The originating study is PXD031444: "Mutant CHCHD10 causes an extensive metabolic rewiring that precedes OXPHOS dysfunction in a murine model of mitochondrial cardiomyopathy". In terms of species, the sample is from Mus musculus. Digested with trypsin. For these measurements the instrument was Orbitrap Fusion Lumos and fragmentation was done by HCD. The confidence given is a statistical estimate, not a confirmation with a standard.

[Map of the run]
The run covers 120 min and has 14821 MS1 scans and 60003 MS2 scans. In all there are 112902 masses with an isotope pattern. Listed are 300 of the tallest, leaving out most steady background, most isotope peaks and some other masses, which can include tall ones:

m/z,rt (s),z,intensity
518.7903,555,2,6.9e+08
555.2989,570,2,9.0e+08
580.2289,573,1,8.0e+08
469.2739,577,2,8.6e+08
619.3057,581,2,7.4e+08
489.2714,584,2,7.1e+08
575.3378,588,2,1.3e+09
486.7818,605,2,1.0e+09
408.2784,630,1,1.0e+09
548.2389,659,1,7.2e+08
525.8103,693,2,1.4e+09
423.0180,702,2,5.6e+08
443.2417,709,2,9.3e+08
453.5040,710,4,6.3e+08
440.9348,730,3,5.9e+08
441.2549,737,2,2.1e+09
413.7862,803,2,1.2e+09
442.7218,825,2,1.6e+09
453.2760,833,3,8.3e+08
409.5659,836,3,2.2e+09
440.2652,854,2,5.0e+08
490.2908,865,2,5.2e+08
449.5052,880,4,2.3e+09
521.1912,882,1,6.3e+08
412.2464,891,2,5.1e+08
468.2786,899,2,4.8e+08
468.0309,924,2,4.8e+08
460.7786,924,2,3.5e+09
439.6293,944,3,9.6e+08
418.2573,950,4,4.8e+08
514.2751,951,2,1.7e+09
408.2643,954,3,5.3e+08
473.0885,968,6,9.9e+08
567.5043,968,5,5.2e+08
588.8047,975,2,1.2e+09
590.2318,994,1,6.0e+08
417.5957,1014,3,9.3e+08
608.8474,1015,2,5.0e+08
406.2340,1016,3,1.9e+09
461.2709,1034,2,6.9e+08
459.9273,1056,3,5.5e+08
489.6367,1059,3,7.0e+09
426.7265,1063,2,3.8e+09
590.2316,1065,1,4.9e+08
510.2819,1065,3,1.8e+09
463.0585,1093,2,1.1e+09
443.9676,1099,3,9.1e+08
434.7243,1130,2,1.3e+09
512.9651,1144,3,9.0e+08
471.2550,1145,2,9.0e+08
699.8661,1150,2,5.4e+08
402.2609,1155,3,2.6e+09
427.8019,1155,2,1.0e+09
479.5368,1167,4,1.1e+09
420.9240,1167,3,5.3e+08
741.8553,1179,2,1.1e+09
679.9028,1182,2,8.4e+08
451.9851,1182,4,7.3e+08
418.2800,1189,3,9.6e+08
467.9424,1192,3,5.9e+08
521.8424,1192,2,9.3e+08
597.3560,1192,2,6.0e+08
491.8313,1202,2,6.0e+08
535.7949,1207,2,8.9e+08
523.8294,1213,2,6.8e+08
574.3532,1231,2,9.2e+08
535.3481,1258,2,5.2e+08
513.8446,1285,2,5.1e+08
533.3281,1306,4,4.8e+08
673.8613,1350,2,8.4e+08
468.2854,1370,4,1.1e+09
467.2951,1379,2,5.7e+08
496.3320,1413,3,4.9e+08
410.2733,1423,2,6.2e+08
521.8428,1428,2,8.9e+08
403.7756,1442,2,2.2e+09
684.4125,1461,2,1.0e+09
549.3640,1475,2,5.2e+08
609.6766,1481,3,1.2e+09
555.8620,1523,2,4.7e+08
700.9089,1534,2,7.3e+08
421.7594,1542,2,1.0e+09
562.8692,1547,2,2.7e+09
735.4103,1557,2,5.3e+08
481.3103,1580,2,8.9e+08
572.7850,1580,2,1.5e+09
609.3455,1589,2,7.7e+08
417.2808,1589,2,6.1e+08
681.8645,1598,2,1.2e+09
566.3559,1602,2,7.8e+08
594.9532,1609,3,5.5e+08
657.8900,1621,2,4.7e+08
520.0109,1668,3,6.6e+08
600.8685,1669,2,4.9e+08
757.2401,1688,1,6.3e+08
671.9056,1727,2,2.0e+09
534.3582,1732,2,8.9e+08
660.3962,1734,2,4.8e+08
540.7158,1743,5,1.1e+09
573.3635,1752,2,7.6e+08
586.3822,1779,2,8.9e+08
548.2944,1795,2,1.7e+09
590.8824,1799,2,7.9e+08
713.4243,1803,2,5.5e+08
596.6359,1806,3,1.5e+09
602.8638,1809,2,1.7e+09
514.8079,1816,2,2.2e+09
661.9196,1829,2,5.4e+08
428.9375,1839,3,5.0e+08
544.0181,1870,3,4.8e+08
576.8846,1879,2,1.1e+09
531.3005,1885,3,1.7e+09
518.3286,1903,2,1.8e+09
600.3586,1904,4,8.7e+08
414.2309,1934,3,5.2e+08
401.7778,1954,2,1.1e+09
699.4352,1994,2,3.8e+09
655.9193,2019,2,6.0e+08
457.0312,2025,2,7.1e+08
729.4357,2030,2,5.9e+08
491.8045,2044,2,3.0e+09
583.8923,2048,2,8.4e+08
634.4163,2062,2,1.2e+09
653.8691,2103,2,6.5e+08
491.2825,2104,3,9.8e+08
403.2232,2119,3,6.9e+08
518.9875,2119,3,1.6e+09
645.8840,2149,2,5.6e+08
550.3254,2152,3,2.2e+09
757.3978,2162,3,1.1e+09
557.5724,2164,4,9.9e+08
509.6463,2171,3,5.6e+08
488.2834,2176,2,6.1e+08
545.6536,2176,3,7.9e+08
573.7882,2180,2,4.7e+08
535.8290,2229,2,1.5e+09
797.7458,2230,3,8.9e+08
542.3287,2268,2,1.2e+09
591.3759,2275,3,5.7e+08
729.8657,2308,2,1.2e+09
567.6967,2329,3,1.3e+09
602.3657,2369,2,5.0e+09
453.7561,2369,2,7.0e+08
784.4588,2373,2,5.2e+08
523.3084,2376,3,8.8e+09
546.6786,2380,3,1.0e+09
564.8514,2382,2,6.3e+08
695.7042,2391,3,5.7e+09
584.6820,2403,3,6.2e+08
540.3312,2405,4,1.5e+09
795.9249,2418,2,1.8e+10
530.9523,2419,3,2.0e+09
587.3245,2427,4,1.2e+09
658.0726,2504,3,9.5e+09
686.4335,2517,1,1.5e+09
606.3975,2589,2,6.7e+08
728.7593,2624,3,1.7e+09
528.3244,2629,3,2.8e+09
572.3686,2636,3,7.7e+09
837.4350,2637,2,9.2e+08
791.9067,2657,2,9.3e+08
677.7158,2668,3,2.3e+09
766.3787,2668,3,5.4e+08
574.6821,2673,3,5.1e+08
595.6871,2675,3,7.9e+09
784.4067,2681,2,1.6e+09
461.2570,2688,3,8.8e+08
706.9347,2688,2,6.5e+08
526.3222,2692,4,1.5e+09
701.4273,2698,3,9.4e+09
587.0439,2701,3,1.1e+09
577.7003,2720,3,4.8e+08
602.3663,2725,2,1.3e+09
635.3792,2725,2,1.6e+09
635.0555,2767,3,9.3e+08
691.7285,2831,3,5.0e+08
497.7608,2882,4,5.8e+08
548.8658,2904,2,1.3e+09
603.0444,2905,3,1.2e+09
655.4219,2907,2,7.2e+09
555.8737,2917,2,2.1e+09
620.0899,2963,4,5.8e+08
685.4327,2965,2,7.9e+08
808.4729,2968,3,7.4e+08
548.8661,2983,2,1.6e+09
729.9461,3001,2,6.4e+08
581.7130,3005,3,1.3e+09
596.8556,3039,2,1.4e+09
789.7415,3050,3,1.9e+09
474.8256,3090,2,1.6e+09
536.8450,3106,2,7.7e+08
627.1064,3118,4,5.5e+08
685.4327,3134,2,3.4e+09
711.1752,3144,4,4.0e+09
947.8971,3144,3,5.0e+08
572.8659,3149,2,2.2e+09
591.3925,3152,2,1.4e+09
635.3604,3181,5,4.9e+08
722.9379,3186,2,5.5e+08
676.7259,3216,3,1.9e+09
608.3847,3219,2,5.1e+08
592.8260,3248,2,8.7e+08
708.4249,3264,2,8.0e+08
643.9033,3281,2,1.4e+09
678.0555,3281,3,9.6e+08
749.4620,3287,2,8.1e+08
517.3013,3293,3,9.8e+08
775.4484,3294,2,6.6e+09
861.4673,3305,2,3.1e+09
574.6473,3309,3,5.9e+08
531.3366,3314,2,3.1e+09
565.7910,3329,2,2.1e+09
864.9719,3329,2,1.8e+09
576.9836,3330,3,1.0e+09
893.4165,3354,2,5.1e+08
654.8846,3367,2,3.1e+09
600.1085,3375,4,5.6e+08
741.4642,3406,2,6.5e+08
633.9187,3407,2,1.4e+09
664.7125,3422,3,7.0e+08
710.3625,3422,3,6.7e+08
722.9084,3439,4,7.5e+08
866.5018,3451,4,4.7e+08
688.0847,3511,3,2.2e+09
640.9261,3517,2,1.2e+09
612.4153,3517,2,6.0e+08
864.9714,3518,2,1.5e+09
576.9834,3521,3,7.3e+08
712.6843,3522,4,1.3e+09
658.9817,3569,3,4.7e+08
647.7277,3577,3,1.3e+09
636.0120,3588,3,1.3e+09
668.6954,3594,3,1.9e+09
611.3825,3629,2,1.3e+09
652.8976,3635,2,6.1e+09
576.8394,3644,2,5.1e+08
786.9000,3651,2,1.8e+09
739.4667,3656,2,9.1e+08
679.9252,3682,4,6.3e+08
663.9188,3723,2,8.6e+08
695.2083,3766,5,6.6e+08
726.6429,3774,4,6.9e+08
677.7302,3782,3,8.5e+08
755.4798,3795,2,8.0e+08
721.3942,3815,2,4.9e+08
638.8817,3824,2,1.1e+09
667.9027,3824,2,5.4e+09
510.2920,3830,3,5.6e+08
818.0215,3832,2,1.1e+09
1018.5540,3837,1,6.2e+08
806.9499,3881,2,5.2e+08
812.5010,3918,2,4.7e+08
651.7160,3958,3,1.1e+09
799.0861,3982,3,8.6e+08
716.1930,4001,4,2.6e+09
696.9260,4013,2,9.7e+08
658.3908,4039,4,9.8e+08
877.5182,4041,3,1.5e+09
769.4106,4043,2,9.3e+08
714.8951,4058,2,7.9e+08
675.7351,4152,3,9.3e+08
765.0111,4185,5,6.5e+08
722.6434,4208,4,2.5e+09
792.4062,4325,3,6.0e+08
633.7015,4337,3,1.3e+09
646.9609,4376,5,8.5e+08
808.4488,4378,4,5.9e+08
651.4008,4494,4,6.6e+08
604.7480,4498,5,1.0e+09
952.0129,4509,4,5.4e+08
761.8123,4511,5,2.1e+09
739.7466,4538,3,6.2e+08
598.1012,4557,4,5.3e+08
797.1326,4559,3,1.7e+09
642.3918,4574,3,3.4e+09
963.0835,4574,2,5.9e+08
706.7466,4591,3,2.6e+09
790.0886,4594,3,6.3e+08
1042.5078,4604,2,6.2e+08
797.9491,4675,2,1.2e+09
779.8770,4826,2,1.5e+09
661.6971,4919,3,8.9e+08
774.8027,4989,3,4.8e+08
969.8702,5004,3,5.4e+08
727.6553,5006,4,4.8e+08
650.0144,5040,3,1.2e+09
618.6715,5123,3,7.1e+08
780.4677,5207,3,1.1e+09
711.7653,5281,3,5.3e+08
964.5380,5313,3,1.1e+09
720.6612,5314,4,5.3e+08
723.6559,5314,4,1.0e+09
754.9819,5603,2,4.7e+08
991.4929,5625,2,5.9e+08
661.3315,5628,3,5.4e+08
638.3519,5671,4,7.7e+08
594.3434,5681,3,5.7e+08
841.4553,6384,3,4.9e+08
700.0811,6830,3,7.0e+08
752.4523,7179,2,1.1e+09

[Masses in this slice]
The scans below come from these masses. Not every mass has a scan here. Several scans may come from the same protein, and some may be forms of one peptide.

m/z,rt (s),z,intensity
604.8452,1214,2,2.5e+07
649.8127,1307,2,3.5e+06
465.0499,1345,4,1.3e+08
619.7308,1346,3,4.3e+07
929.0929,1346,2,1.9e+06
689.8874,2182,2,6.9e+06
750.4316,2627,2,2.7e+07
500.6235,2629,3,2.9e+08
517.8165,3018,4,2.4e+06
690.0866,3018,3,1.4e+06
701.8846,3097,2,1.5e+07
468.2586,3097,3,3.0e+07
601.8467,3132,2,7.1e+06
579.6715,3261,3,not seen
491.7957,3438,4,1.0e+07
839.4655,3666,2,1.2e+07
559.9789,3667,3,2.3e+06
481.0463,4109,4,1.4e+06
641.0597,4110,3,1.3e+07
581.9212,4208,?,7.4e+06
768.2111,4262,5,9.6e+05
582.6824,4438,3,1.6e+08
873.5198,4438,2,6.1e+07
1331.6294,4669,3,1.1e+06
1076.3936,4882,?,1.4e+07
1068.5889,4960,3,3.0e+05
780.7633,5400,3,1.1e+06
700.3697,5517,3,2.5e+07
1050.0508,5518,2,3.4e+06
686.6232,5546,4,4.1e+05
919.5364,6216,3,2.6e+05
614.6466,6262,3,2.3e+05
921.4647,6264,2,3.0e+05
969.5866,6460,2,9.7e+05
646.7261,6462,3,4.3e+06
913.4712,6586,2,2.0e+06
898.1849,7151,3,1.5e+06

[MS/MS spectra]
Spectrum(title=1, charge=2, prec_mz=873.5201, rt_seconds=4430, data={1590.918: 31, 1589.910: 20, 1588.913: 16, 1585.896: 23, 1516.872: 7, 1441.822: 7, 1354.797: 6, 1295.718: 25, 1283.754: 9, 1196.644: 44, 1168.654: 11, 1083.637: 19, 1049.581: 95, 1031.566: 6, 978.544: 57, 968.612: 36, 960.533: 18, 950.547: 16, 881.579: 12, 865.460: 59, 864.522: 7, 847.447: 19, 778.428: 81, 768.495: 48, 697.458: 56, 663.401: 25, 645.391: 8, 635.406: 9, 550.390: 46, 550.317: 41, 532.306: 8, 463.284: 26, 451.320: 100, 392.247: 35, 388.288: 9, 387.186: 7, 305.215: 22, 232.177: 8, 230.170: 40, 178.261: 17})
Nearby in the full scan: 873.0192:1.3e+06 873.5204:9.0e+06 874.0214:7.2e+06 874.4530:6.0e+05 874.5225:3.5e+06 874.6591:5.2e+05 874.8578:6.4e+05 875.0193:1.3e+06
Annotation: 305.215: whole tag; 387.186: ASID internal; 392.247: b1+; 451.320: y1+; 463.284: b2+; 532.306: b3-H2O+; 550.317: b3+; 550.390: y2+; 635.406: a4+; 645.391: b4-H2O+; 663.401: b4+; 697.458: y3+; 768.495: y4+; 778.428: b5+; 847.447: b6-H2O+; 864.522: parent-H2O++; 865.460: b6+; 881.579: y5+; 950.547: a7+; 960.533: b7-H2O+; 968.612: y6+; 978.544: b7+; 1031.566: b8-H2O+; 1049.581: b8+; 1083.637: y7+; 1168.654: a9+; 1196.644: b9+; 1283.754: y9+; 1295.718: b10+; 1354.797: y10+
Leading candidate: [TMTpro]-SASIDSLAFVK[TMTpro]
Chance of being right: 0.99
Source protein: Carnitine O-acetyltransferase (Crat, P47934)

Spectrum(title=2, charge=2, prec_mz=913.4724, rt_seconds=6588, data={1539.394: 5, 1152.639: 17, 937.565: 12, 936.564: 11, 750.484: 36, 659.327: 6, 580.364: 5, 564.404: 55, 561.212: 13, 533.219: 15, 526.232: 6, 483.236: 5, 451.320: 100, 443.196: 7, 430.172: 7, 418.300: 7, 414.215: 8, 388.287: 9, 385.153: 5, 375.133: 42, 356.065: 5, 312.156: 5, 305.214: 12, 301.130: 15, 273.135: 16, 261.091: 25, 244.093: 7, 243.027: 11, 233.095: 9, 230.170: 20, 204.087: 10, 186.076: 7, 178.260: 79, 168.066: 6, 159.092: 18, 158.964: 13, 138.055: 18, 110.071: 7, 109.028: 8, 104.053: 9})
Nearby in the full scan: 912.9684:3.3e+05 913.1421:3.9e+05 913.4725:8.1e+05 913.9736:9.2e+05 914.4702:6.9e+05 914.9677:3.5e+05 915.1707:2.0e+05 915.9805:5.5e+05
Annotation: 104.053: M immonium; 159.092: W immonium; 233.095: a2+; 244.093: EN internal; 261.091: b2+; 273.135: NW-CO internal; 301.130: NW internal; 305.214: whole tag; 375.133: b3+; 414.215: NWL internal; 430.172: ENW internal; 451.320: y1+; 533.219: a4+; 561.212: b4+; 564.404: y2+; 750.484: y3+; 936.564: y4+; 937.565: y4+ M+1; 1152.639: y6+
Leading candidate: MENWLSEWWLK[TMTpro]
Chance of being right: 0.99
Source protein: Carnitine O-acetyltransferase (Crat, P47934)

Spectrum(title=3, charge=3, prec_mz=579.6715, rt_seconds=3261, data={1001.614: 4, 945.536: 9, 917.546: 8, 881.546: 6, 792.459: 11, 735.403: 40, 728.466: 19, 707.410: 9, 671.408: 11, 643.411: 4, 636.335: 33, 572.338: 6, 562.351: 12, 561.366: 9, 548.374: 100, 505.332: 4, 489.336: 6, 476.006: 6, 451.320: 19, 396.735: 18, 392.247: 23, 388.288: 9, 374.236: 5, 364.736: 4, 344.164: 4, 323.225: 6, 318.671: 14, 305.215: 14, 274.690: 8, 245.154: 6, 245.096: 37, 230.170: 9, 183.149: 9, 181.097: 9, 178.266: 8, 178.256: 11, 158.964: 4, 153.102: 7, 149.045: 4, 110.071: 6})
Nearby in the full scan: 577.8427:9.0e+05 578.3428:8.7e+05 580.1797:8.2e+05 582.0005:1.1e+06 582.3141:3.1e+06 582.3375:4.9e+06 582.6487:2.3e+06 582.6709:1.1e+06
Annotation: 245.096: PM[Oxidation] internal; 274.690: y2++; 305.215: whole tag; 344.164: PM[Oxidation]V internal; 364.736: y4-CH4SO++; 392.247: b1+; 396.735: y4++; 451.320: y1+; 548.374: y2+; 572.338: b3-CH4SO+; 636.335: b3+; 671.408: b4-CH4SO+; 707.410: a4+; 728.466: y4-CH4SO+; 735.403: b4+; 792.459: y4+; 881.546: b6-CH4SO+; 917.546: a6+; 945.536: b6+
Leading candidate: [TMTpro]-SPM[Oxidation]VPLPM[Oxidation]PK[TMTpro]
Chance of being right: 0.99
Source protein: Carnitine O-acetyltransferase (Crat, P47934)

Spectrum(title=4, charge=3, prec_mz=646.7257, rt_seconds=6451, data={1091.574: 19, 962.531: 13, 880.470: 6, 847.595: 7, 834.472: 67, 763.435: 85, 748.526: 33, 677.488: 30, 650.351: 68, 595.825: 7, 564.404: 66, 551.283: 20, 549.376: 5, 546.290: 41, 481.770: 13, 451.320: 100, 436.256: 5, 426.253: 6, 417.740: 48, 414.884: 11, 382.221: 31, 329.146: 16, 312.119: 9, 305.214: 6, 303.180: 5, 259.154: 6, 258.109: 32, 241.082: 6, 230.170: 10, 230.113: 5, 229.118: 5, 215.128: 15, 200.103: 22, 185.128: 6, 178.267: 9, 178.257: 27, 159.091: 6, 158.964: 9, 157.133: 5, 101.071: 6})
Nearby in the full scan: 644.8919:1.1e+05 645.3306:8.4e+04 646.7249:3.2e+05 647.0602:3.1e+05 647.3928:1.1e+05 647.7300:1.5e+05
Annotation: 101.071: Q immonium; 157.133: LA-CO internal; 185.128: LA internal; 200.103: AQ internal; 229.118: EV internal; 230.113: QE-CO internal; 258.109: QE internal; 305.214: whole tag; 329.146: AQE internal; 436.256: b1+; 451.320: y1+; 551.283: b2+; 564.404: y2+; 650.351: b3+; 677.488: y3+; 748.526: y4+; 763.435: b4+; 834.472: b5+; 847.595: y5+; 962.531: b6+; 1091.574: b7+
Leading candidate: [TMTpro]-MDVLAQEVALLK[TMTpro]
Chance of being right: 0.99
Source protein: Tetranectin (Clec3b, P43025)

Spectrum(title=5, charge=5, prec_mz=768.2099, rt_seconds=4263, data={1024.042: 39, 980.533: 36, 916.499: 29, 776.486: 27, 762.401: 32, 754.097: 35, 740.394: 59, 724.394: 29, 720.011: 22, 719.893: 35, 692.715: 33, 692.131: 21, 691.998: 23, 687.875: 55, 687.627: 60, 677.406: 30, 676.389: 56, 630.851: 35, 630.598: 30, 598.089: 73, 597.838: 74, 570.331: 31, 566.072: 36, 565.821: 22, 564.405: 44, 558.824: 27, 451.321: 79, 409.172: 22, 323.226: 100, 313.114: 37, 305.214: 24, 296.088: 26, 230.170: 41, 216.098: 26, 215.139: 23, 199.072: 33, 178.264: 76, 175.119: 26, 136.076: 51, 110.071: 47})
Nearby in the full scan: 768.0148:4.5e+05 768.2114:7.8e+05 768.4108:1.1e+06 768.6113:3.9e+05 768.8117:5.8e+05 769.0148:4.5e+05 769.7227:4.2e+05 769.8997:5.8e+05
Annotation: -
Leading candidate: no confident match

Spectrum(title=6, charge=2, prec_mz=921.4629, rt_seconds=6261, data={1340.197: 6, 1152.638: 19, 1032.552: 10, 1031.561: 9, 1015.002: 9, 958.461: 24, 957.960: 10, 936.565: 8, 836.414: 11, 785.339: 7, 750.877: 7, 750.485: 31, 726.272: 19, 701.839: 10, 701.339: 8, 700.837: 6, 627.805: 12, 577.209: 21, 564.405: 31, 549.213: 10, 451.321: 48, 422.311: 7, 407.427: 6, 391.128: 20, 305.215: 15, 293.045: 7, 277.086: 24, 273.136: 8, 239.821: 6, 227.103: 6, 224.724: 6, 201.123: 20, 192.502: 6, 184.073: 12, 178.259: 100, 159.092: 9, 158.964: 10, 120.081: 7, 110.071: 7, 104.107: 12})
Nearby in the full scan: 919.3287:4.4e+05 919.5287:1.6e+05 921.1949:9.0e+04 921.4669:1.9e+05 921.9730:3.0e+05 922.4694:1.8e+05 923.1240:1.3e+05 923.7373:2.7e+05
Against scan 2, the neutral mass is about 15.98 Da heavier. Shared peaks include scan 2's y1+, y2+, y3+, y4+ and y6+.
Annotation: 159.092: W immonium; 277.086: b2+; 305.215: whole tag; 391.128: b3+; 451.321: y1+; 549.213: a4+; 564.405: y2+; 577.209: b4+; 750.485: y3+; 936.565: y4+; 1152.638: y6+
Leading candidate: M[Oxidation]ENWLSEWWLK[TMTpro]
Chance of being right: 0.99
Source protein: Carnitine O-acetyltransferase (Crat, P47934)

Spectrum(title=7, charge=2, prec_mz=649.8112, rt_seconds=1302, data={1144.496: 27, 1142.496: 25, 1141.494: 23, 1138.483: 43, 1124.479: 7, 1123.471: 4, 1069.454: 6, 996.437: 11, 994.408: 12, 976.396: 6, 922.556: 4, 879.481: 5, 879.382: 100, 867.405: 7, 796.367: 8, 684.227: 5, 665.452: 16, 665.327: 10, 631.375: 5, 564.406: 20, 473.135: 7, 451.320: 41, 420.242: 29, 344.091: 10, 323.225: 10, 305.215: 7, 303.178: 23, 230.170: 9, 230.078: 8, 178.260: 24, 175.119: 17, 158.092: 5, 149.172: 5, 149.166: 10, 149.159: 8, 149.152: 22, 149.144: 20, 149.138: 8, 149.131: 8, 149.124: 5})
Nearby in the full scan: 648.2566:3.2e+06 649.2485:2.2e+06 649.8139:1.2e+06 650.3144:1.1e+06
Annotation: 158.092: y1-NH3+; 175.119: y1+; 303.178: y3+; 305.215: whole tag; 420.242: b1+; 665.327: b4+; 796.367: b5+; 867.405: b6+; 879.382: y9+; 996.437: b7+
Leading candidate: [TMTpro]-N[Deamidated]GGMMAEGAR
Chance of being right: 0.99
Source protein: Translational activator of cytochrome c oxidase 1 (Taco1, Q8K0Z7)

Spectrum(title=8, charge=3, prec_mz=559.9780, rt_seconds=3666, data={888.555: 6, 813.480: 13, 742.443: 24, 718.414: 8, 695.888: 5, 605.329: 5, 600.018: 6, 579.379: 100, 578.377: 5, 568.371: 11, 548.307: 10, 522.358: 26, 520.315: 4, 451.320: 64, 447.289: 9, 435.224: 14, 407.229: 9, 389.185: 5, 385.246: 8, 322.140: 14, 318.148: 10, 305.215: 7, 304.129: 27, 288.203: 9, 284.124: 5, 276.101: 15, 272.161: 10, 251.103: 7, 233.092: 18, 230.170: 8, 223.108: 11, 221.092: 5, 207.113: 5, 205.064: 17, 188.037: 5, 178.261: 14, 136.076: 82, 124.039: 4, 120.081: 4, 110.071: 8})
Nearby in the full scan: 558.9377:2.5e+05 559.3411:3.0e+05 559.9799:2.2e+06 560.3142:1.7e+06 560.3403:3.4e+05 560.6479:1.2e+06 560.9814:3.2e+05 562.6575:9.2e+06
Annotation: 136.076: Y immonium; 205.064: GM[Oxidation] internal; 221.092: YG internal; 223.108: a2+; 233.092: b2-H2O+; 251.103: b2+; 272.161: SAL internal; 276.101: GM[Oxidation]A internal; 304.129: b3-H2O+; 305.215: whole tag; 318.148: IGM[Oxidation] internal; 322.140: b3+; 385.246: SALI internal; 389.185: IGM[Oxidation]A internal; 407.229: a4+; 435.224: b4+; 451.320: y1+; 520.315: a5+; 522.358: y2+; 548.307: b5+; 579.379: y3+; 718.414: b7+; 742.443: y4+; 813.480: y5+
Leading candidate: YSALIIGM[Oxidation]AYGAK[TMTpro]
Chance of being right: 0.99
Source protein: ATP synthase F(0) complex subunit e, mitochondrial (Atp5me, Q06185)

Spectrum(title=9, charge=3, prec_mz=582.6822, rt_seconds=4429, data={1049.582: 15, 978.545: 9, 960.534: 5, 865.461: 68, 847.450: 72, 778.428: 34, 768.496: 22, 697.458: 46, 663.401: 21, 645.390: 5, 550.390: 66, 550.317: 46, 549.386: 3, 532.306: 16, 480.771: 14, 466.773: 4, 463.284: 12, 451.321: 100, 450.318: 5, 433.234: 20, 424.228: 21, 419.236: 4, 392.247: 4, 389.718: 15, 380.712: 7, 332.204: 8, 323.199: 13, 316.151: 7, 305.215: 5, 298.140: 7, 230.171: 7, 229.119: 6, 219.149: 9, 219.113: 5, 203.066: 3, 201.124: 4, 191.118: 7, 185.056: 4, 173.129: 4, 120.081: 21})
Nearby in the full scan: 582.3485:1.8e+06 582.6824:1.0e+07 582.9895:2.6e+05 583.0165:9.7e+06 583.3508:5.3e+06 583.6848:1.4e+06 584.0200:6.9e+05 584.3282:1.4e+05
Same neutral mass as scan 1, at another charge and at about the same time. Recurring here: that scan's b5+, b6+, b7+, b8+, y1+, y2+, y3+ and y4+.
Annotation: 120.081: F immonium; 173.129: SI-CO internal; 185.056: DS-H2O internal; 191.118: AF-CO internal; 201.124: SI internal; 203.066: DS internal; 219.113: AF internal; 229.119: ID internal; 298.140: SID-H2O internal; 305.215: whole tag; 316.151: SID internal; 392.247: b1+; 451.321: y1+; 463.284: b2+; 532.306: b3-H2O+; 550.317: b3+; 550.390: y2+; 645.390: b4-H2O+; 663.401: b4+; 697.458: y3+; 768.496: y4+; 778.428: b5+; 847.450: b6-H2O+; 865.461: b6+; 960.534: b7-H2O+; 978.545: b7+; 1049.582: b8+
Leading candidate: [TMTpro]-SASIDSLAFVK[TMTpro]
Chance of being right: 0.99
Source protein: Carnitine O-acetyltransferase (Crat, P47934)

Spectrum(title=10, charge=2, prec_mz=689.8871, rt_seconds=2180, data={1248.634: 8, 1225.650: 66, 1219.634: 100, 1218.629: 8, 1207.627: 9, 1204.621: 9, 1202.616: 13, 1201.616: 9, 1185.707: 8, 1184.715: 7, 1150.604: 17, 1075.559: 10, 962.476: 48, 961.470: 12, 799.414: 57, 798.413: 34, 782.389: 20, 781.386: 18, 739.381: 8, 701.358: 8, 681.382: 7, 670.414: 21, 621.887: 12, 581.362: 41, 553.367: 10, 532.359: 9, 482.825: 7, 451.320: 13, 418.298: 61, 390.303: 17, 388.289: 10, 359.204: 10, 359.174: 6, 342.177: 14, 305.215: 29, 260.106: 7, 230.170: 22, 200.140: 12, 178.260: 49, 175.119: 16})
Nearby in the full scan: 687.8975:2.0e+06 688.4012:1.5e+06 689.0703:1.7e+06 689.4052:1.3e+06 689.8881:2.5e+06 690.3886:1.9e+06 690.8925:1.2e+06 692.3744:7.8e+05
Annotation: 175.119: y1+; 305.215: whole tag; 342.177: y3-NH3+; 359.204: y3+; 390.303: a1+; 418.298: b1+; 553.367: a2+; 581.362: b2+; 701.358: y7+; 781.386: y8-NH3+; 798.413: y8+; 961.470: y9+
Leading candidate: [TMTpro]-LYPPGTSPSR
Chance of being right: 0.99
Source protein: non-specific serine/threonine protein kinase (Obscn, E9QQ96)

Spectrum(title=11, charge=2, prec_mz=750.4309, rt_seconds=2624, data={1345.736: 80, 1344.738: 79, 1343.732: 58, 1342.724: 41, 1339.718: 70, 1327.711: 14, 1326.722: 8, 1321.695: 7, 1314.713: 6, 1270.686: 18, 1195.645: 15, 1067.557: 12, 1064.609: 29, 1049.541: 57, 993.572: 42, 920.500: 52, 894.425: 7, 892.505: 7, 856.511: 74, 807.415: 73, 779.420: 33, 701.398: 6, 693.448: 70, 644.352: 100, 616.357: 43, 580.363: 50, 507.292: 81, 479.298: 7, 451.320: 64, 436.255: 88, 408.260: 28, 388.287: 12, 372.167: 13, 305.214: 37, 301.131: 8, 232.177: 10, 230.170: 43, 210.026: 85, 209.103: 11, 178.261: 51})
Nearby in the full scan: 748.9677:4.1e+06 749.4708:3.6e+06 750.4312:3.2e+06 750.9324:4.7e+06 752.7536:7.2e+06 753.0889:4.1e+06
Annotation: 209.103: AH internal; 301.131: HY internal; 305.214: whole tag; 372.167: AHY internal; 408.260: a1+; 436.255: b1+; 451.320: y1+; 479.298: a2+; 507.292: b2+; 580.363: y2+; 616.357: a3+; 644.352: b3+; 693.448: y3+; 779.420: a4+; 807.415: b4+; 856.511: y4+; 892.505: a5+; 920.500: b5+; 993.572: y5+; 1049.541: b6+; 1064.609: y6+
Leading candidate: [TMTpro]-MAHYLEK[TMTpro]
Chance of being right: 0.99
Source protein: Carnitine O-acetyltransferase (Crat, P47934)

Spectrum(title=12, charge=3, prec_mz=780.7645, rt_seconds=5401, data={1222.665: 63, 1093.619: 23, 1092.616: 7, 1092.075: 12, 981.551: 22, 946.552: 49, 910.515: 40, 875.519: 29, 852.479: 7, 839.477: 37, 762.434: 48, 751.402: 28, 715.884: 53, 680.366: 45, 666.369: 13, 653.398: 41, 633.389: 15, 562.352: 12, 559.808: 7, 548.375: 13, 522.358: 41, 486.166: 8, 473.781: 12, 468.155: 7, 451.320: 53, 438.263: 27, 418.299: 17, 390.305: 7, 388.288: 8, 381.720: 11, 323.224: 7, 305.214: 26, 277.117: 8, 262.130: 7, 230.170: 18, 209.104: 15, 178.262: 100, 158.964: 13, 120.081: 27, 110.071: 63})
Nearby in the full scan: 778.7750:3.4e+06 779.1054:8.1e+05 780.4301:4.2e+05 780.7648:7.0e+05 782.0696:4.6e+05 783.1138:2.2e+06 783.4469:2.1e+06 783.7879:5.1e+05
Annotation: 110.071: H immonium; 120.081: F immonium; 209.104: HA internal; 277.117: FE internal; 305.214: whole tag; 390.305: a1+; 418.299: b1+; 451.320: y1+; 522.358: y2+; 559.808: y7++; 562.352: b3+; 633.389: b4+; 653.398: y3+; 680.366: b10++; 715.884: b11++; 751.402: b12++; 762.434: b5+; 839.477: y4+; 875.519: b6+; 910.515: y5+; 946.552: b7+; 981.551: y6+; 1093.619: b8+; 1222.665: b9+
Leading candidate: [TMTpro]-IGSAELAFEHAAWMAK[TMTpro]
Chance of being right: 0.99
Source protein: Trafficking protein particle complex subunit 11 (Trappc11, B2RXC1)

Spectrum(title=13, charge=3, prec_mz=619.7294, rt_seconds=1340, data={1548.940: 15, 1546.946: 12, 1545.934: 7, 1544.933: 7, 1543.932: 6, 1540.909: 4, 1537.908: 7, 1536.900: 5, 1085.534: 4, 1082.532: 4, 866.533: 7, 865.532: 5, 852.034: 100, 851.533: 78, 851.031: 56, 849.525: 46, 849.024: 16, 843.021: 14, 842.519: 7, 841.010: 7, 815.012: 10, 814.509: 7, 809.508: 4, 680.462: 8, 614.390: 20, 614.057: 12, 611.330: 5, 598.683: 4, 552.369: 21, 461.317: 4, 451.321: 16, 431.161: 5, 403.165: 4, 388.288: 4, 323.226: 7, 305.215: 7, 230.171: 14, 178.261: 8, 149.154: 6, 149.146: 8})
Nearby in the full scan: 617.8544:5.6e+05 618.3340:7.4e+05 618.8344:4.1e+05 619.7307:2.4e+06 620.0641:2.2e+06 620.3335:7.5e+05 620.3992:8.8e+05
Annotation: 305.215: whole tag; 323.226: b3++; 451.321: y1+; 461.317: b1+; 614.057: parent-NH3+++; 614.390: parent-NH3+++ M+1
Leading candidate: [TMTpro]-RIAAEEK[TMTpro]K[TMTpro]
Chance of being right: 0.90
Source protein: ATP synthase F(0) complex subunit e, mitochondrial (Atp5me, Q06185)

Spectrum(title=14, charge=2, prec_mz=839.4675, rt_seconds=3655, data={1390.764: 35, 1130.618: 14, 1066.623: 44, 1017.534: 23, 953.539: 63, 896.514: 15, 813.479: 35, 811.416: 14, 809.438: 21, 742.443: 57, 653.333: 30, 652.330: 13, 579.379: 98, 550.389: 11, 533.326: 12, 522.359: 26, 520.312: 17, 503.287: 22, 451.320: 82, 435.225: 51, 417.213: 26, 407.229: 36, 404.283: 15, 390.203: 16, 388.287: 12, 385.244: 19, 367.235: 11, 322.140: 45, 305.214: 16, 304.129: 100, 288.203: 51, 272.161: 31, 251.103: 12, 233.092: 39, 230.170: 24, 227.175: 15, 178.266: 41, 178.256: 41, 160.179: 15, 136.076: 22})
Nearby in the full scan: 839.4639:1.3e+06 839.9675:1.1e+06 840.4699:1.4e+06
The same neutral mass as scan 8, at another charge and at about the same time. The peaks in common include scan 8's b2+, b3+, b4+, y1+, y2+, y3+, y4+ and y5+.
Annotation: 136.076: Y immonium; 227.175: LI internal; 233.092: b2-H2O+; 251.103: b2+; 272.161: SAL internal; 304.129: b3-H2O+; 305.214: whole tag; 322.140: b3+; 385.244: SALI internal; 407.229: a4+; 417.213: b4-H2O+; 435.225: b4+; 451.320: y1+; 522.359: y2+; 579.379: y3+; 742.443: y4+; 813.479: y5+; 896.514: y6-CH4SO+; 953.539: y7-CH4SO+; 1017.534: y7+; 1066.623: y8-CH4SO+; 1130.618: y8+
Leading candidate: YSALIIGM[Oxidation]AYGAK[TMTpro]
Chance of being right: 0.99
Source protein: ATP synthase F(0) complex subunit e, mitochondrial (Atp5me, Q06185)

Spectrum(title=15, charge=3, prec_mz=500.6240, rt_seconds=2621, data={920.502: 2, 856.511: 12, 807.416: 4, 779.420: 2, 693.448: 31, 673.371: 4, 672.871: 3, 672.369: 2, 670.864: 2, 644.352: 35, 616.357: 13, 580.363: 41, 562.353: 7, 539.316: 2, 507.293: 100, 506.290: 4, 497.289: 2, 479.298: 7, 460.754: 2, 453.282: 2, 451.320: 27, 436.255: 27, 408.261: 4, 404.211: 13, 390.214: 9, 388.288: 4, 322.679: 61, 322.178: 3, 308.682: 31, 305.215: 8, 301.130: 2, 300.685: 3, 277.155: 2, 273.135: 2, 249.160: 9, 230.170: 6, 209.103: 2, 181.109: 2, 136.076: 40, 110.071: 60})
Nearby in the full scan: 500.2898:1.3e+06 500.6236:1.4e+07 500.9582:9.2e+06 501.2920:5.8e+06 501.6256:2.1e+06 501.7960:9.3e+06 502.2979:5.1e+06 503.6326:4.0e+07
The same neutral mass as scan 11, in a different charge state and at about the same time. Shared peaks include scan 11's b2+, b3+, b4+, b5+, y1+, y2+, y3+ and y4+.
Annotation: 110.071: H immonium; 136.076: Y immonium; 181.109: AH-CO internal; 209.103: AH internal; 249.160: YL-CO internal; 273.135: HY-CO internal; 277.155: YL internal; 301.130: HY internal; 305.215: whole tag; 322.679: b3++; 404.211: b4++; 408.261: a1+; 436.255: b1+; 451.320: y1+; 460.754: b5++; 479.298: a2+; 497.289: y5++; 507.293: b2+; 562.353: y2-H2O+; 580.363: y2+; 616.357: a3+; 644.352: b3+; 693.448: y3+; 779.420: a4+; 807.416: b4+; 856.511: y4+; 920.502: b5+
Leading candidate: [TMTpro]-MAHYLEK[TMTpro]
Chance of being right: 0.99
Source protein: Carnitine O-acetyltransferase (Crat, P47934)

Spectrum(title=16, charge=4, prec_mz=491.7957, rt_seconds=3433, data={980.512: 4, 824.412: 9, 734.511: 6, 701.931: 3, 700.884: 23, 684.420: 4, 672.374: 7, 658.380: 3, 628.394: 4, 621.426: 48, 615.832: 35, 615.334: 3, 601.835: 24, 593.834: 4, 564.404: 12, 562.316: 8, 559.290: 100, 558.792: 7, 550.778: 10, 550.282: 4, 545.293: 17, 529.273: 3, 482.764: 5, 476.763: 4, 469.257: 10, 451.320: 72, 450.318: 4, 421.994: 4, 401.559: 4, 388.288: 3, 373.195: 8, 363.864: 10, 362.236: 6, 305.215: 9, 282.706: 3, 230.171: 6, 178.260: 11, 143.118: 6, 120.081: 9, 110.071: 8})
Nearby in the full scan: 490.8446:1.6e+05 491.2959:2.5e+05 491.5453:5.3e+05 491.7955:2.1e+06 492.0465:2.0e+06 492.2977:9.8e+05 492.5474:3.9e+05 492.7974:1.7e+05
Annotation: 110.071: H immonium; 120.081: F immonium; 282.706: y2++; 305.215: whole tag; 362.236: b1+; 373.195: b7+++; 451.320: y1+; 550.282: b7-H2O++; 550.778: b7-NH3++; 559.290: b7++; 562.316: b3+; 564.404: y2+; 615.832: b8++; 621.426: y3+; 628.394: y8++; 672.374: b9++; 700.884: b10++; 701.931: y9++; 734.511: y4+; 824.412: b5+; 980.512: b6+
Leading candidate: [TMTpro]-GEAFDRHLLGLK[TMTpro]
Chance of being right: 0.99
Source protein: Carnitine O-acetyltransferase (Crat, P47934)

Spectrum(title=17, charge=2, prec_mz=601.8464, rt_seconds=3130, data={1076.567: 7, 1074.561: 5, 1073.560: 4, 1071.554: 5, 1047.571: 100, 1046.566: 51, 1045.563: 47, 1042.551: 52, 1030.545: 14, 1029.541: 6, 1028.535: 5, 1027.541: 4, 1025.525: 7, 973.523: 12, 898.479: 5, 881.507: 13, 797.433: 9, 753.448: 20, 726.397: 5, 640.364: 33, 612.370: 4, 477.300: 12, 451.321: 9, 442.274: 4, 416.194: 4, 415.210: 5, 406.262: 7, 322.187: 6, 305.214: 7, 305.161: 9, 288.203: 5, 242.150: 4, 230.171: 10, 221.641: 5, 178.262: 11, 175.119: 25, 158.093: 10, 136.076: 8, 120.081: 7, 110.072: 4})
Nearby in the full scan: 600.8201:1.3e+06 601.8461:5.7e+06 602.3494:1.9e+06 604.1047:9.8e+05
Annotation: 120.081: F immonium; 136.076: Y immonium; 158.093: y1-NH3+; 175.119: y1+; 305.161: y2-NH3+; 305.214: whole tag; 322.187: y2+; 406.262: b1+; 477.300: b2+; 612.370: a3+; 640.364: b3+; 726.397: y5+; 753.448: b4+; 797.433: y6+; 881.507: b5+
Leading candidate: [TMTpro]-TAYLQFR
Chance of being right: 0.99
Source protein: Carnitine O-acetyltransferase (Crat, P47934)

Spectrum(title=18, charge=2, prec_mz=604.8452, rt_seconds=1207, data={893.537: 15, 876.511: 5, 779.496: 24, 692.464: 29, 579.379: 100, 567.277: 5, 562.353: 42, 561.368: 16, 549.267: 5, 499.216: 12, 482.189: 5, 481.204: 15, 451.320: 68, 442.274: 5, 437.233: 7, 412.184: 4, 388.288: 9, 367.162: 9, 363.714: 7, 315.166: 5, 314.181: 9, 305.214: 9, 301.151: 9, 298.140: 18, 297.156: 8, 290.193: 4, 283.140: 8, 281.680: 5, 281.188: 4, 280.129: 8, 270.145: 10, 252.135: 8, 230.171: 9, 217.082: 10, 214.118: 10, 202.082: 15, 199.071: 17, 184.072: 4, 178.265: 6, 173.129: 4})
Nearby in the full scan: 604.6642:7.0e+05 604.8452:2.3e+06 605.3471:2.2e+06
Annotation: 184.072: NS-H2O internal; 199.071: b2-H2O+; 202.082: NS internal; 214.118: VN internal; 217.082: b2+; 283.140: SVN-H2O internal; 297.156: NSI-H2O internal; 298.140: b3-H2O+; 301.151: SVN internal; 305.214: whole tag; 315.166: NSI internal; 412.184: b4-H2O+; 451.320: y1+; 499.216: b5-H2O+; 561.368: y2-H2O+; 562.353: y2-NH3+; 579.379: y2+; 692.464: y3+; 779.496: y4+; 876.511: y5-NH3+; 893.537: y5+
Leading candidate: ESVNSIQK[TMTpro]
Chance of being right: 0.99
Source protein: Carnitine O-acetyltransferase (Crat, P47934)

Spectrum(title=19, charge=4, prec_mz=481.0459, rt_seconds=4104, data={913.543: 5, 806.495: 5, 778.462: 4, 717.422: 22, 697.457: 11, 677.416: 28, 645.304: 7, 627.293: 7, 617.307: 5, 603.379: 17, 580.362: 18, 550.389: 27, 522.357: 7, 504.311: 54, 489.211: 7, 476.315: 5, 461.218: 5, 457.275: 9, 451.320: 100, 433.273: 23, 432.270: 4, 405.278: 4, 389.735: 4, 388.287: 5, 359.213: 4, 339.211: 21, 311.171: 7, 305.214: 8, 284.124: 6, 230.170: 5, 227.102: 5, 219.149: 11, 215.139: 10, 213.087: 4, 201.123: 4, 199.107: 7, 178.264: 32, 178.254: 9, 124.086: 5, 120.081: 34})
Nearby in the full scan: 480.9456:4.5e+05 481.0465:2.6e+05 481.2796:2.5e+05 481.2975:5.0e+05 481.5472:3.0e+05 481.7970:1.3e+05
Annotation: 199.107: TP internal; 201.123: VT internal; 215.139: LT internal; 227.102: PE internal; 305.214: whole tag; 339.211: y3++; 389.735: y4++; 405.278: a2+; 433.273: b2+; 451.320: y1+; 476.315: a3+; 504.311: b3+; 580.362: y2+; 603.379: b4+; 677.416: y3+; 717.422: b5+; 778.462: y4+; 913.543: b7-H2O+
Leading candidate: [TMTpro]-GAAVNLTLVTPEK[TMTpro]
Chance of being right: 0.99
Source protein: Mitochondrial glutamate carrier 1 (Slc25a22, Q9D6M3) (or a close relative)

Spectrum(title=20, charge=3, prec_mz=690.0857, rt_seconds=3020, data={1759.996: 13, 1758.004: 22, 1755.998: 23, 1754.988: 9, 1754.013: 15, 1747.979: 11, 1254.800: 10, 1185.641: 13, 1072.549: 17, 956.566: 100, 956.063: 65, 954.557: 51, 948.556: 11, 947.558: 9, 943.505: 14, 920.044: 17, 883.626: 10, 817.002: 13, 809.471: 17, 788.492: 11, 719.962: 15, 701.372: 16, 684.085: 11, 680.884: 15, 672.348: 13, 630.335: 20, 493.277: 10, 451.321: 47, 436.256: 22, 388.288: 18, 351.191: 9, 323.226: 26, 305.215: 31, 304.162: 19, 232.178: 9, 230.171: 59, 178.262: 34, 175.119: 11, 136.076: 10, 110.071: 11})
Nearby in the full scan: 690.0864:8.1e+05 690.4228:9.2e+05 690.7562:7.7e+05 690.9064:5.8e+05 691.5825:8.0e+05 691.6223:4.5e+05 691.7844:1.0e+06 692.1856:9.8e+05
Annotation: 110.071: H immonium; 305.215: whole tag; 351.191: b4++; 436.256: b1+; 451.321: y1+; 493.277: b2+; 630.335: b3+; 684.085: parent-H2O+++; 701.372: b4+; 719.962: y7++; 788.492: y8++; 809.471: b9++; 817.002: y9++; 883.626: y2+; 943.505: b6+; 1072.549: b7+; 1254.800: y5+
Leading candidate: [TMTpro]-MGHALEEIK[TMTpro]K[TMTpro]
Chance of being right: 0.99
Source protein: KH domain-containing, RNA-binding, signal transduction-associated protein 3 (Khdrbs3, Q9R226)

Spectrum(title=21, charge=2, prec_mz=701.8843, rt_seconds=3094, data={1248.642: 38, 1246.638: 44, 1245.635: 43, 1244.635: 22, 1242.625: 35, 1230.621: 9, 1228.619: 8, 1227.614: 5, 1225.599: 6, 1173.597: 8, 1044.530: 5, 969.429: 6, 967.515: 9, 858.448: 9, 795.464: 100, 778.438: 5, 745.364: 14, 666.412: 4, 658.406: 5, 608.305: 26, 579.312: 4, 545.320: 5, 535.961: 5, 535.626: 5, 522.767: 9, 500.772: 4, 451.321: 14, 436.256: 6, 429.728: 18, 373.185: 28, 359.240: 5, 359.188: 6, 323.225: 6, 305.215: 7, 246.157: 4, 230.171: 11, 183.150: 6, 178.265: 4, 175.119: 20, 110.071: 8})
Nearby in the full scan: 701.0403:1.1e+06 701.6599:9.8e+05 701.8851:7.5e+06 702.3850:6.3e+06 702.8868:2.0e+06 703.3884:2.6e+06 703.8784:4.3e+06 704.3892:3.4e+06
Annotation: 110.071: H immonium; 175.119: y1+; 246.157: y2+; 305.215: whole tag; 359.240: y3+; 373.185: b4++; 429.728: b5++; 436.256: b1+; 522.767: b6++; 545.320: y4+; 579.312: b7++; 608.305: b3+; 658.406: y5+; 745.364: b4+; 778.438: y6-NH3+; 795.464: y6+; 858.448: b5+; 967.515: y8+; 1044.530: b6+
Leading candidate: [TMTpro]-MGDHLWIAR
Chance of being right: 0.99
Source protein: Glutamine synthetase (Glul, P15105)

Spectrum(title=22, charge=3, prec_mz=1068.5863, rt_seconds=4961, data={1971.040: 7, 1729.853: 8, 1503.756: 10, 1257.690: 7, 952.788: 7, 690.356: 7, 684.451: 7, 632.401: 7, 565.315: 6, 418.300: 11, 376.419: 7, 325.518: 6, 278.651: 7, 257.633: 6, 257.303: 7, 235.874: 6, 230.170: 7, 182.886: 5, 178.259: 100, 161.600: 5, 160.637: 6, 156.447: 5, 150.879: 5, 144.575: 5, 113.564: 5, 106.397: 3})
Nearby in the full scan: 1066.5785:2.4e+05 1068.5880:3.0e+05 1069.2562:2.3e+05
Annotation: 418.300: b1+; 632.401: b7++; 690.356: y5+; 1257.690: b19++; 1503.756: y13+; 1729.853: y15+
Leading candidate: [TMTpro]-LAVK[TMTpro]EGGPNPENNSSLANILELC[Carbamidomethyl]R
Chance of being right: 0.60
Source protein: Translational activator of cytochrome c oxidase 1 (Taco1, Q8K0Z7), if the peptide is right

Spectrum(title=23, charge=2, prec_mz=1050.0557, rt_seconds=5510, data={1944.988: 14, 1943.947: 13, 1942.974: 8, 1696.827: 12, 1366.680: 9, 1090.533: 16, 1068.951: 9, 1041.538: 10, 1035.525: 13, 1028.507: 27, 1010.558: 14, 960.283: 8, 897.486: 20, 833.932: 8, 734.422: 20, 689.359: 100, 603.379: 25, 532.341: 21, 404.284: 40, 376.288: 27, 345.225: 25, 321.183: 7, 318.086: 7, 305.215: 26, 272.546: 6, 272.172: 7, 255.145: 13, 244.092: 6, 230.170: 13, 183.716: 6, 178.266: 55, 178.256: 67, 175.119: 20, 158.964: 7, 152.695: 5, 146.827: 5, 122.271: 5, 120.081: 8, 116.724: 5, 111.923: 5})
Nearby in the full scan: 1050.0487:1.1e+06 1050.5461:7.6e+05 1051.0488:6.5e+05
Annotation: 175.119: y1+; 244.092: GEG internal; 305.215: whole tag; 345.225: y3+; 376.288: a1+; 404.284: b1+; 532.341: b2+; 603.379: b3+; 689.359: y7+; 734.422: b4+; 897.486: b5+; 1010.558: b6+; 1041.538: parent-NH3++
Leading candidate: [TMTpro]-VQAMYIWVDGTGEGLR
Chance of being right: 0.99
Source protein: Glutamine synthetase (Glul, P15105)

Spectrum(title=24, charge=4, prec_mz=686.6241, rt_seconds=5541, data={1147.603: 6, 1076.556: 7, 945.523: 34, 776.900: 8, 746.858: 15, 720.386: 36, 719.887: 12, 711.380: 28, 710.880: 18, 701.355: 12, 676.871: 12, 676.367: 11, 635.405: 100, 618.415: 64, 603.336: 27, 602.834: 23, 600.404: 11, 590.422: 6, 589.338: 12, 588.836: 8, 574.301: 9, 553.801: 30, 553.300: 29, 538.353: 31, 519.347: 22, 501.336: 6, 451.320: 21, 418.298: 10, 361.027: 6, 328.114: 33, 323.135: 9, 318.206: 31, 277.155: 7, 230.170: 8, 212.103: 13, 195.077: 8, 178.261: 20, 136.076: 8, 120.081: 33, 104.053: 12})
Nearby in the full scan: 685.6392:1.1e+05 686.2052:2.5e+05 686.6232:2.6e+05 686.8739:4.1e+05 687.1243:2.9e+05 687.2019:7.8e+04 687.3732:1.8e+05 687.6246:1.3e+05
Annotation: 104.053: M immonium; 136.076: Y immonium; 277.155: IY internal; 318.206: y3++; 328.114: PDD internal; 418.298: b1+; 451.320: y1+; 501.336: b2-H2O+; 519.347: b2+; 538.353: y2+; 590.422: a3+; 600.404: b3-H2O+; 618.415: b3+; 635.405: y3+; 945.523: b6+; 1076.556: b7+; 1147.603: b8+
Leading candidate: [TMTpro]-LTVPDDMAANC[Carbamidomethyl]IYLNIPSK[TMTpro]
Chance of being right: 0.99
Source protein: N(G),N(G)-dimethylarginine dimethylaminohydrolase 1 (Ddah1, Q9CWS0)

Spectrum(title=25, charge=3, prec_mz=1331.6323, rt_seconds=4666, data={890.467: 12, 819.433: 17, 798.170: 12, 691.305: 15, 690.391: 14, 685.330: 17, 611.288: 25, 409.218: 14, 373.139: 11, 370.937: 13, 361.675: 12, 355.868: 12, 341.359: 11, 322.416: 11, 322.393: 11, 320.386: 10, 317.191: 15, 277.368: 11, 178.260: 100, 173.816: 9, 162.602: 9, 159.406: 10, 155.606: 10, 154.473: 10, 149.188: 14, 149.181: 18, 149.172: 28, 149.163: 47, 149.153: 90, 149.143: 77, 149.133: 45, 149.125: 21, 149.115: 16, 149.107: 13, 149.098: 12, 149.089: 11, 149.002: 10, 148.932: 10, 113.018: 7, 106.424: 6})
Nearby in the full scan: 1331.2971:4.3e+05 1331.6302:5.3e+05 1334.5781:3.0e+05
Annotation: 409.218: y3+; 611.288: b8++; 685.330: y5+; 690.391: b3+; 691.305: b9++; 819.433: b4+; 890.467: b5+
Leading candidate: [TMTpro]-TFHEASEDC[Carbamidomethyl]ISQGGTLGTPQSELENEALFEYAR picked at isotope +2
Chance of being right: 0.60
Source protein: Tetranectin (Clec3b, P43025), if the peptide is right

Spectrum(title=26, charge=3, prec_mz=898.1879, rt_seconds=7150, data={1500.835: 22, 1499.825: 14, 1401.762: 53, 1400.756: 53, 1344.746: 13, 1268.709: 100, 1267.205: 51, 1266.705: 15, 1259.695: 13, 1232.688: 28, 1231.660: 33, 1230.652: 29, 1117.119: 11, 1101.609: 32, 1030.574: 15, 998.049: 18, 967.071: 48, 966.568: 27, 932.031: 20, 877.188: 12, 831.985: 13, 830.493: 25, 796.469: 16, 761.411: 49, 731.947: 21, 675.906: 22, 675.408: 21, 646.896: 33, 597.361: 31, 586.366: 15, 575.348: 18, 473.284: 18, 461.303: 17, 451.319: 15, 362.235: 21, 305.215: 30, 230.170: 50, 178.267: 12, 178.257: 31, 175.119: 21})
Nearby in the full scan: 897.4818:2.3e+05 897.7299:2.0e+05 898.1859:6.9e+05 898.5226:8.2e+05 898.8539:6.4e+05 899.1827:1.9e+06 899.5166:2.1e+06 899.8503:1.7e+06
Annotation: 175.119: y1+; 305.215: whole tag; 362.235: b1+; 461.303: b2+; 473.284: y4+; 575.348: b3+; 586.366: y5+; 597.361: b6++; 646.896: b7++; 675.408: b8++; 675.906: b8++ M+1; 731.947: b9++; 761.411: b5+; 796.469: b10++; 830.493: y7+; 831.985: b11++; 932.031: b13++; 966.568: y15++; 967.071: y15++ M+1; 1030.574: y9+; 1101.609: y10+; 1230.652: y11+; 1231.660: y11+ M+1; 1400.756: y13+; 1401.762: y13+ M+1; 1499.825: y14+; 1500.835: y14+ M+1
Leading candidate: [TMTpro]-GVNADK[TMTpro]VGIEAAEMLLANLR
Chance of being right: 0.99
Source protein: RNA 3'-terminal phosphate cyclase (RtcA, Q9D7H3)

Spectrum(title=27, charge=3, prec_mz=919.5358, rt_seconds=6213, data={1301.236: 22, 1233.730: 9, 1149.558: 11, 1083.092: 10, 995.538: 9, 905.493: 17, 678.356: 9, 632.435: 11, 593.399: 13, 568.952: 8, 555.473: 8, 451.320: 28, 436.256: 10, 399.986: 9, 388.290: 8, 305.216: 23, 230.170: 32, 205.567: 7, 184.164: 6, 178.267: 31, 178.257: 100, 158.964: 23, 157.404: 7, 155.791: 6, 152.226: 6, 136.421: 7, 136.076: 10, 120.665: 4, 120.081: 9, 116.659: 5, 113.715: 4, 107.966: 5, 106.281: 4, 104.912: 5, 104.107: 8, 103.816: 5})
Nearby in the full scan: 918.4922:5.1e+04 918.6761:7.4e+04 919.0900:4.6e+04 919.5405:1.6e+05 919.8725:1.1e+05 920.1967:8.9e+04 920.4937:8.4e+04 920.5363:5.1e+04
Annotation: 305.216: whole tag; 436.256: b1+; 451.320: y1+; 593.399: y3+; 678.356: b3+; 905.493: b5+; 1149.558: b7+
Leading candidate: [TMTpro]-MQNINEDLK[TMTpro]DILQAAK[TMTpro]
Chance of being right: 0.90
Source protein: Activating signal cointegrator 1 complex subunit 3 (Ascc3, E9PZJ8)

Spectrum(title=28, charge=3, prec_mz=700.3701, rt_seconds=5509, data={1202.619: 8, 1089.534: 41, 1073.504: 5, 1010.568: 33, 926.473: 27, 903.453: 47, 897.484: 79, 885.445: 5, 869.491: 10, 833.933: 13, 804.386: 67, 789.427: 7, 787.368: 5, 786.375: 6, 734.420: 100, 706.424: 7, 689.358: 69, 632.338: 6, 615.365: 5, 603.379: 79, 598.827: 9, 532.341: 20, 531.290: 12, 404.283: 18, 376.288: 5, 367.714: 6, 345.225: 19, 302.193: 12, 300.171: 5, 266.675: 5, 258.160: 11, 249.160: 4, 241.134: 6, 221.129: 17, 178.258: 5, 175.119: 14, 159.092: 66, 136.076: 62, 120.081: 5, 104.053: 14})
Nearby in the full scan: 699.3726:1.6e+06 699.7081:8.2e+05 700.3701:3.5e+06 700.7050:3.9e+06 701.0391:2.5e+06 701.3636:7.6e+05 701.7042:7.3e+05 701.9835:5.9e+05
Same neutral mass as scan 23, at another charge and at about the same time. Shared peaks include scan 23's b2+, b3+, b4+, b5+, b6+, y1+, y3+ and y7+.
Annotation: 104.053: M immonium; 136.076: Y immonium; 159.092: W immonium; 175.119: y1+; 300.171: IW internal; 345.225: y3+; 376.288: a1+; 404.283: b1+; 531.290: y5+; 532.341: b2+; 603.379: b3+; 632.338: y6+; 689.358: y7+; 706.424: a4+; 734.420: b4+; 786.375: y8-H2O+; 804.386: y8+; 869.491: a5+; 885.445: y9-H2O+; 897.484: b5+; 903.453: y9+; 1010.568: b6+; 1089.534: y10+; 1202.619: y11+
Leading candidate: [TMTpro]-VQAMYIWVDGTGEGLR
Chance of being right: 0.99
Source protein: Glutamine synthetase (Glul, P15105)

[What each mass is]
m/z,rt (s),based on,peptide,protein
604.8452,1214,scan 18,ESVNSIQK[TMTpro],Crat
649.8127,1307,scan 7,[TMTpro]-N[Deamidated]GGMMAEGAR,Taco1
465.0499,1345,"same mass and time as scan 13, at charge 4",[TMTpro]-RIAAEEK[TMTpro]K[TMTpro],Atp5me
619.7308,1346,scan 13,[TMTpro]-RIAAEEK[TMTpro]K[TMTpro],Atp5me
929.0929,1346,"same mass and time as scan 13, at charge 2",[TMTpro]-RIAAEEK[TMTpro]K[TMTpro],Atp5me
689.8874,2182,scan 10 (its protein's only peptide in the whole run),[TMTpro]-LYPPGTSPSR,Obscn (rests on one peptide)
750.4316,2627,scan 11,[TMTpro]-MAHYLEK[TMTpro],Crat
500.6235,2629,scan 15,[TMTpro]-MAHYLEK[TMTpro],Crat
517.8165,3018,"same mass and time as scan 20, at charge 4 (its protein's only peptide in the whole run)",[TMTpro]-MGHALEEIK[TMTpro]K[TMTpro],Khdrbs3 (rests on one peptide)
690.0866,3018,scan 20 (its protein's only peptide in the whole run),[TMTpro]-MGHALEEIK[TMTpro]K[TMTpro],Khdrbs3 (rests on one peptide)
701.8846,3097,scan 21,[TMTpro]-MGDHLWIAR,Glul
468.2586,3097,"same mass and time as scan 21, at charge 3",[TMTpro]-MGDHLWIAR,Glul
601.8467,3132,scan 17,[TMTpro]-TAYLQFR,Crat
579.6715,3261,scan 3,[TMTpro]-SPM[Oxidation]VPLPM[Oxidation]PK[TMTpro],Crat
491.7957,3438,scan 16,[TMTpro]-GEAFDRHLLGLK[TMTpro],Crat
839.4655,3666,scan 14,YSALIIGM[Oxidation]AYGAK[TMTpro],Atp5me
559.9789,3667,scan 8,YSALIIGM[Oxidation]AYGAK[TMTpro],Atp5me
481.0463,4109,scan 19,[TMTpro]-GAAVNLTLVTPEK[TMTpro],Slc25a22 (or a close relative)
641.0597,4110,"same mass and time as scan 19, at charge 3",[TMTpro]-GAAVNLTLVTPEK[TMTpro],Slc25a22 (or a close relative)
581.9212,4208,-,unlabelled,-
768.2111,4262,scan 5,unlabelled,-
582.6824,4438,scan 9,[TMTpro]-SASIDSLAFVK[TMTpro],Crat
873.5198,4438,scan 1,[TMTpro]-SASIDSLAFVK[TMTpro],Crat
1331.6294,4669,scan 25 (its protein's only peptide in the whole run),[TMTpro]-TFHEASEDC[Carbamidomethyl]ISQGGTLGTPQSELENEALFEYAR picked at isotope +2 (uncertain),"Clec3b, if the peptide is right (rests on one peptide)"
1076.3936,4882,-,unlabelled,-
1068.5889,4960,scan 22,[TMTpro]-LAVK[TMTpro]EGGPNPENNSSLANILELC[Carbamidomethyl]R (uncertain),"Taco1, if the peptide is right"
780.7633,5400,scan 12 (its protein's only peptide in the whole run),[TMTpro]-IGSAELAFEHAAWMAK[TMTpro],Trappc11 (rests on one peptide)
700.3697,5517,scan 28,[TMTpro]-VQAMYIWVDGTGEGLR,Glul
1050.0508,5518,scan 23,[TMTpro]-VQAMYIWVDGTGEGLR,Glul
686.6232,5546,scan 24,[TMTpro]-LTVPDDMAANC[Carbamidomethyl]IYLNIPSK[TMTpro],Ddah1
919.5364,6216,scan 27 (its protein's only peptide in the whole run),[TMTpro]-MQNINEDLK[TMTpro]DILQAAK[TMTpro],Ascc3 (rests on one peptide)
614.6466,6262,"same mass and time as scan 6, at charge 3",M[Oxidation]ENWLSEWWLK[TMTpro],Crat
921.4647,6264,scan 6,M[Oxidation]ENWLSEWWLK[TMTpro],Crat
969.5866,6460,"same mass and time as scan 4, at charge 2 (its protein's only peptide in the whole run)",[TMTpro]-MDVLAQEVALLK[TMTpro],Clec3b (rests on one peptide)
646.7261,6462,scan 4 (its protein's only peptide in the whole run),[TMTpro]-MDVLAQEVALLK[TMTpro],Clec3b (rests on one peptide)
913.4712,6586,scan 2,MENWLSEWWLK[TMTpro],Crat
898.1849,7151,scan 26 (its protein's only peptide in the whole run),[TMTpro]-GVNADK[TMTpro]VGIEAAEMLLANLR,RtcA (rests on one peptide)

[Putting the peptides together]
- Scans 1, 2, 3, 6, 9, 11, 15, 16, 17 and 18: 7 peptides of Carnitine O-acetyltransferase (Crat, P47934). These scans cover residues 94-111, 274-281, 370-379, 470-480, 513-524 and 603-609 of its 626 residues.
- Scans 8, 13 and 14: 2 peptides of ATP synthase F(0) complex subunit e, mitochondrial (Atp5me, Q06185). These scans cover residues 16-28 and 42-49 of its 71 residues.
- Scans 21, 23 and 28: 2 peptides of Glutamine synthetase (Glul, P15105). These scans cover residues 26-41 and 214-222 of its 373 residues.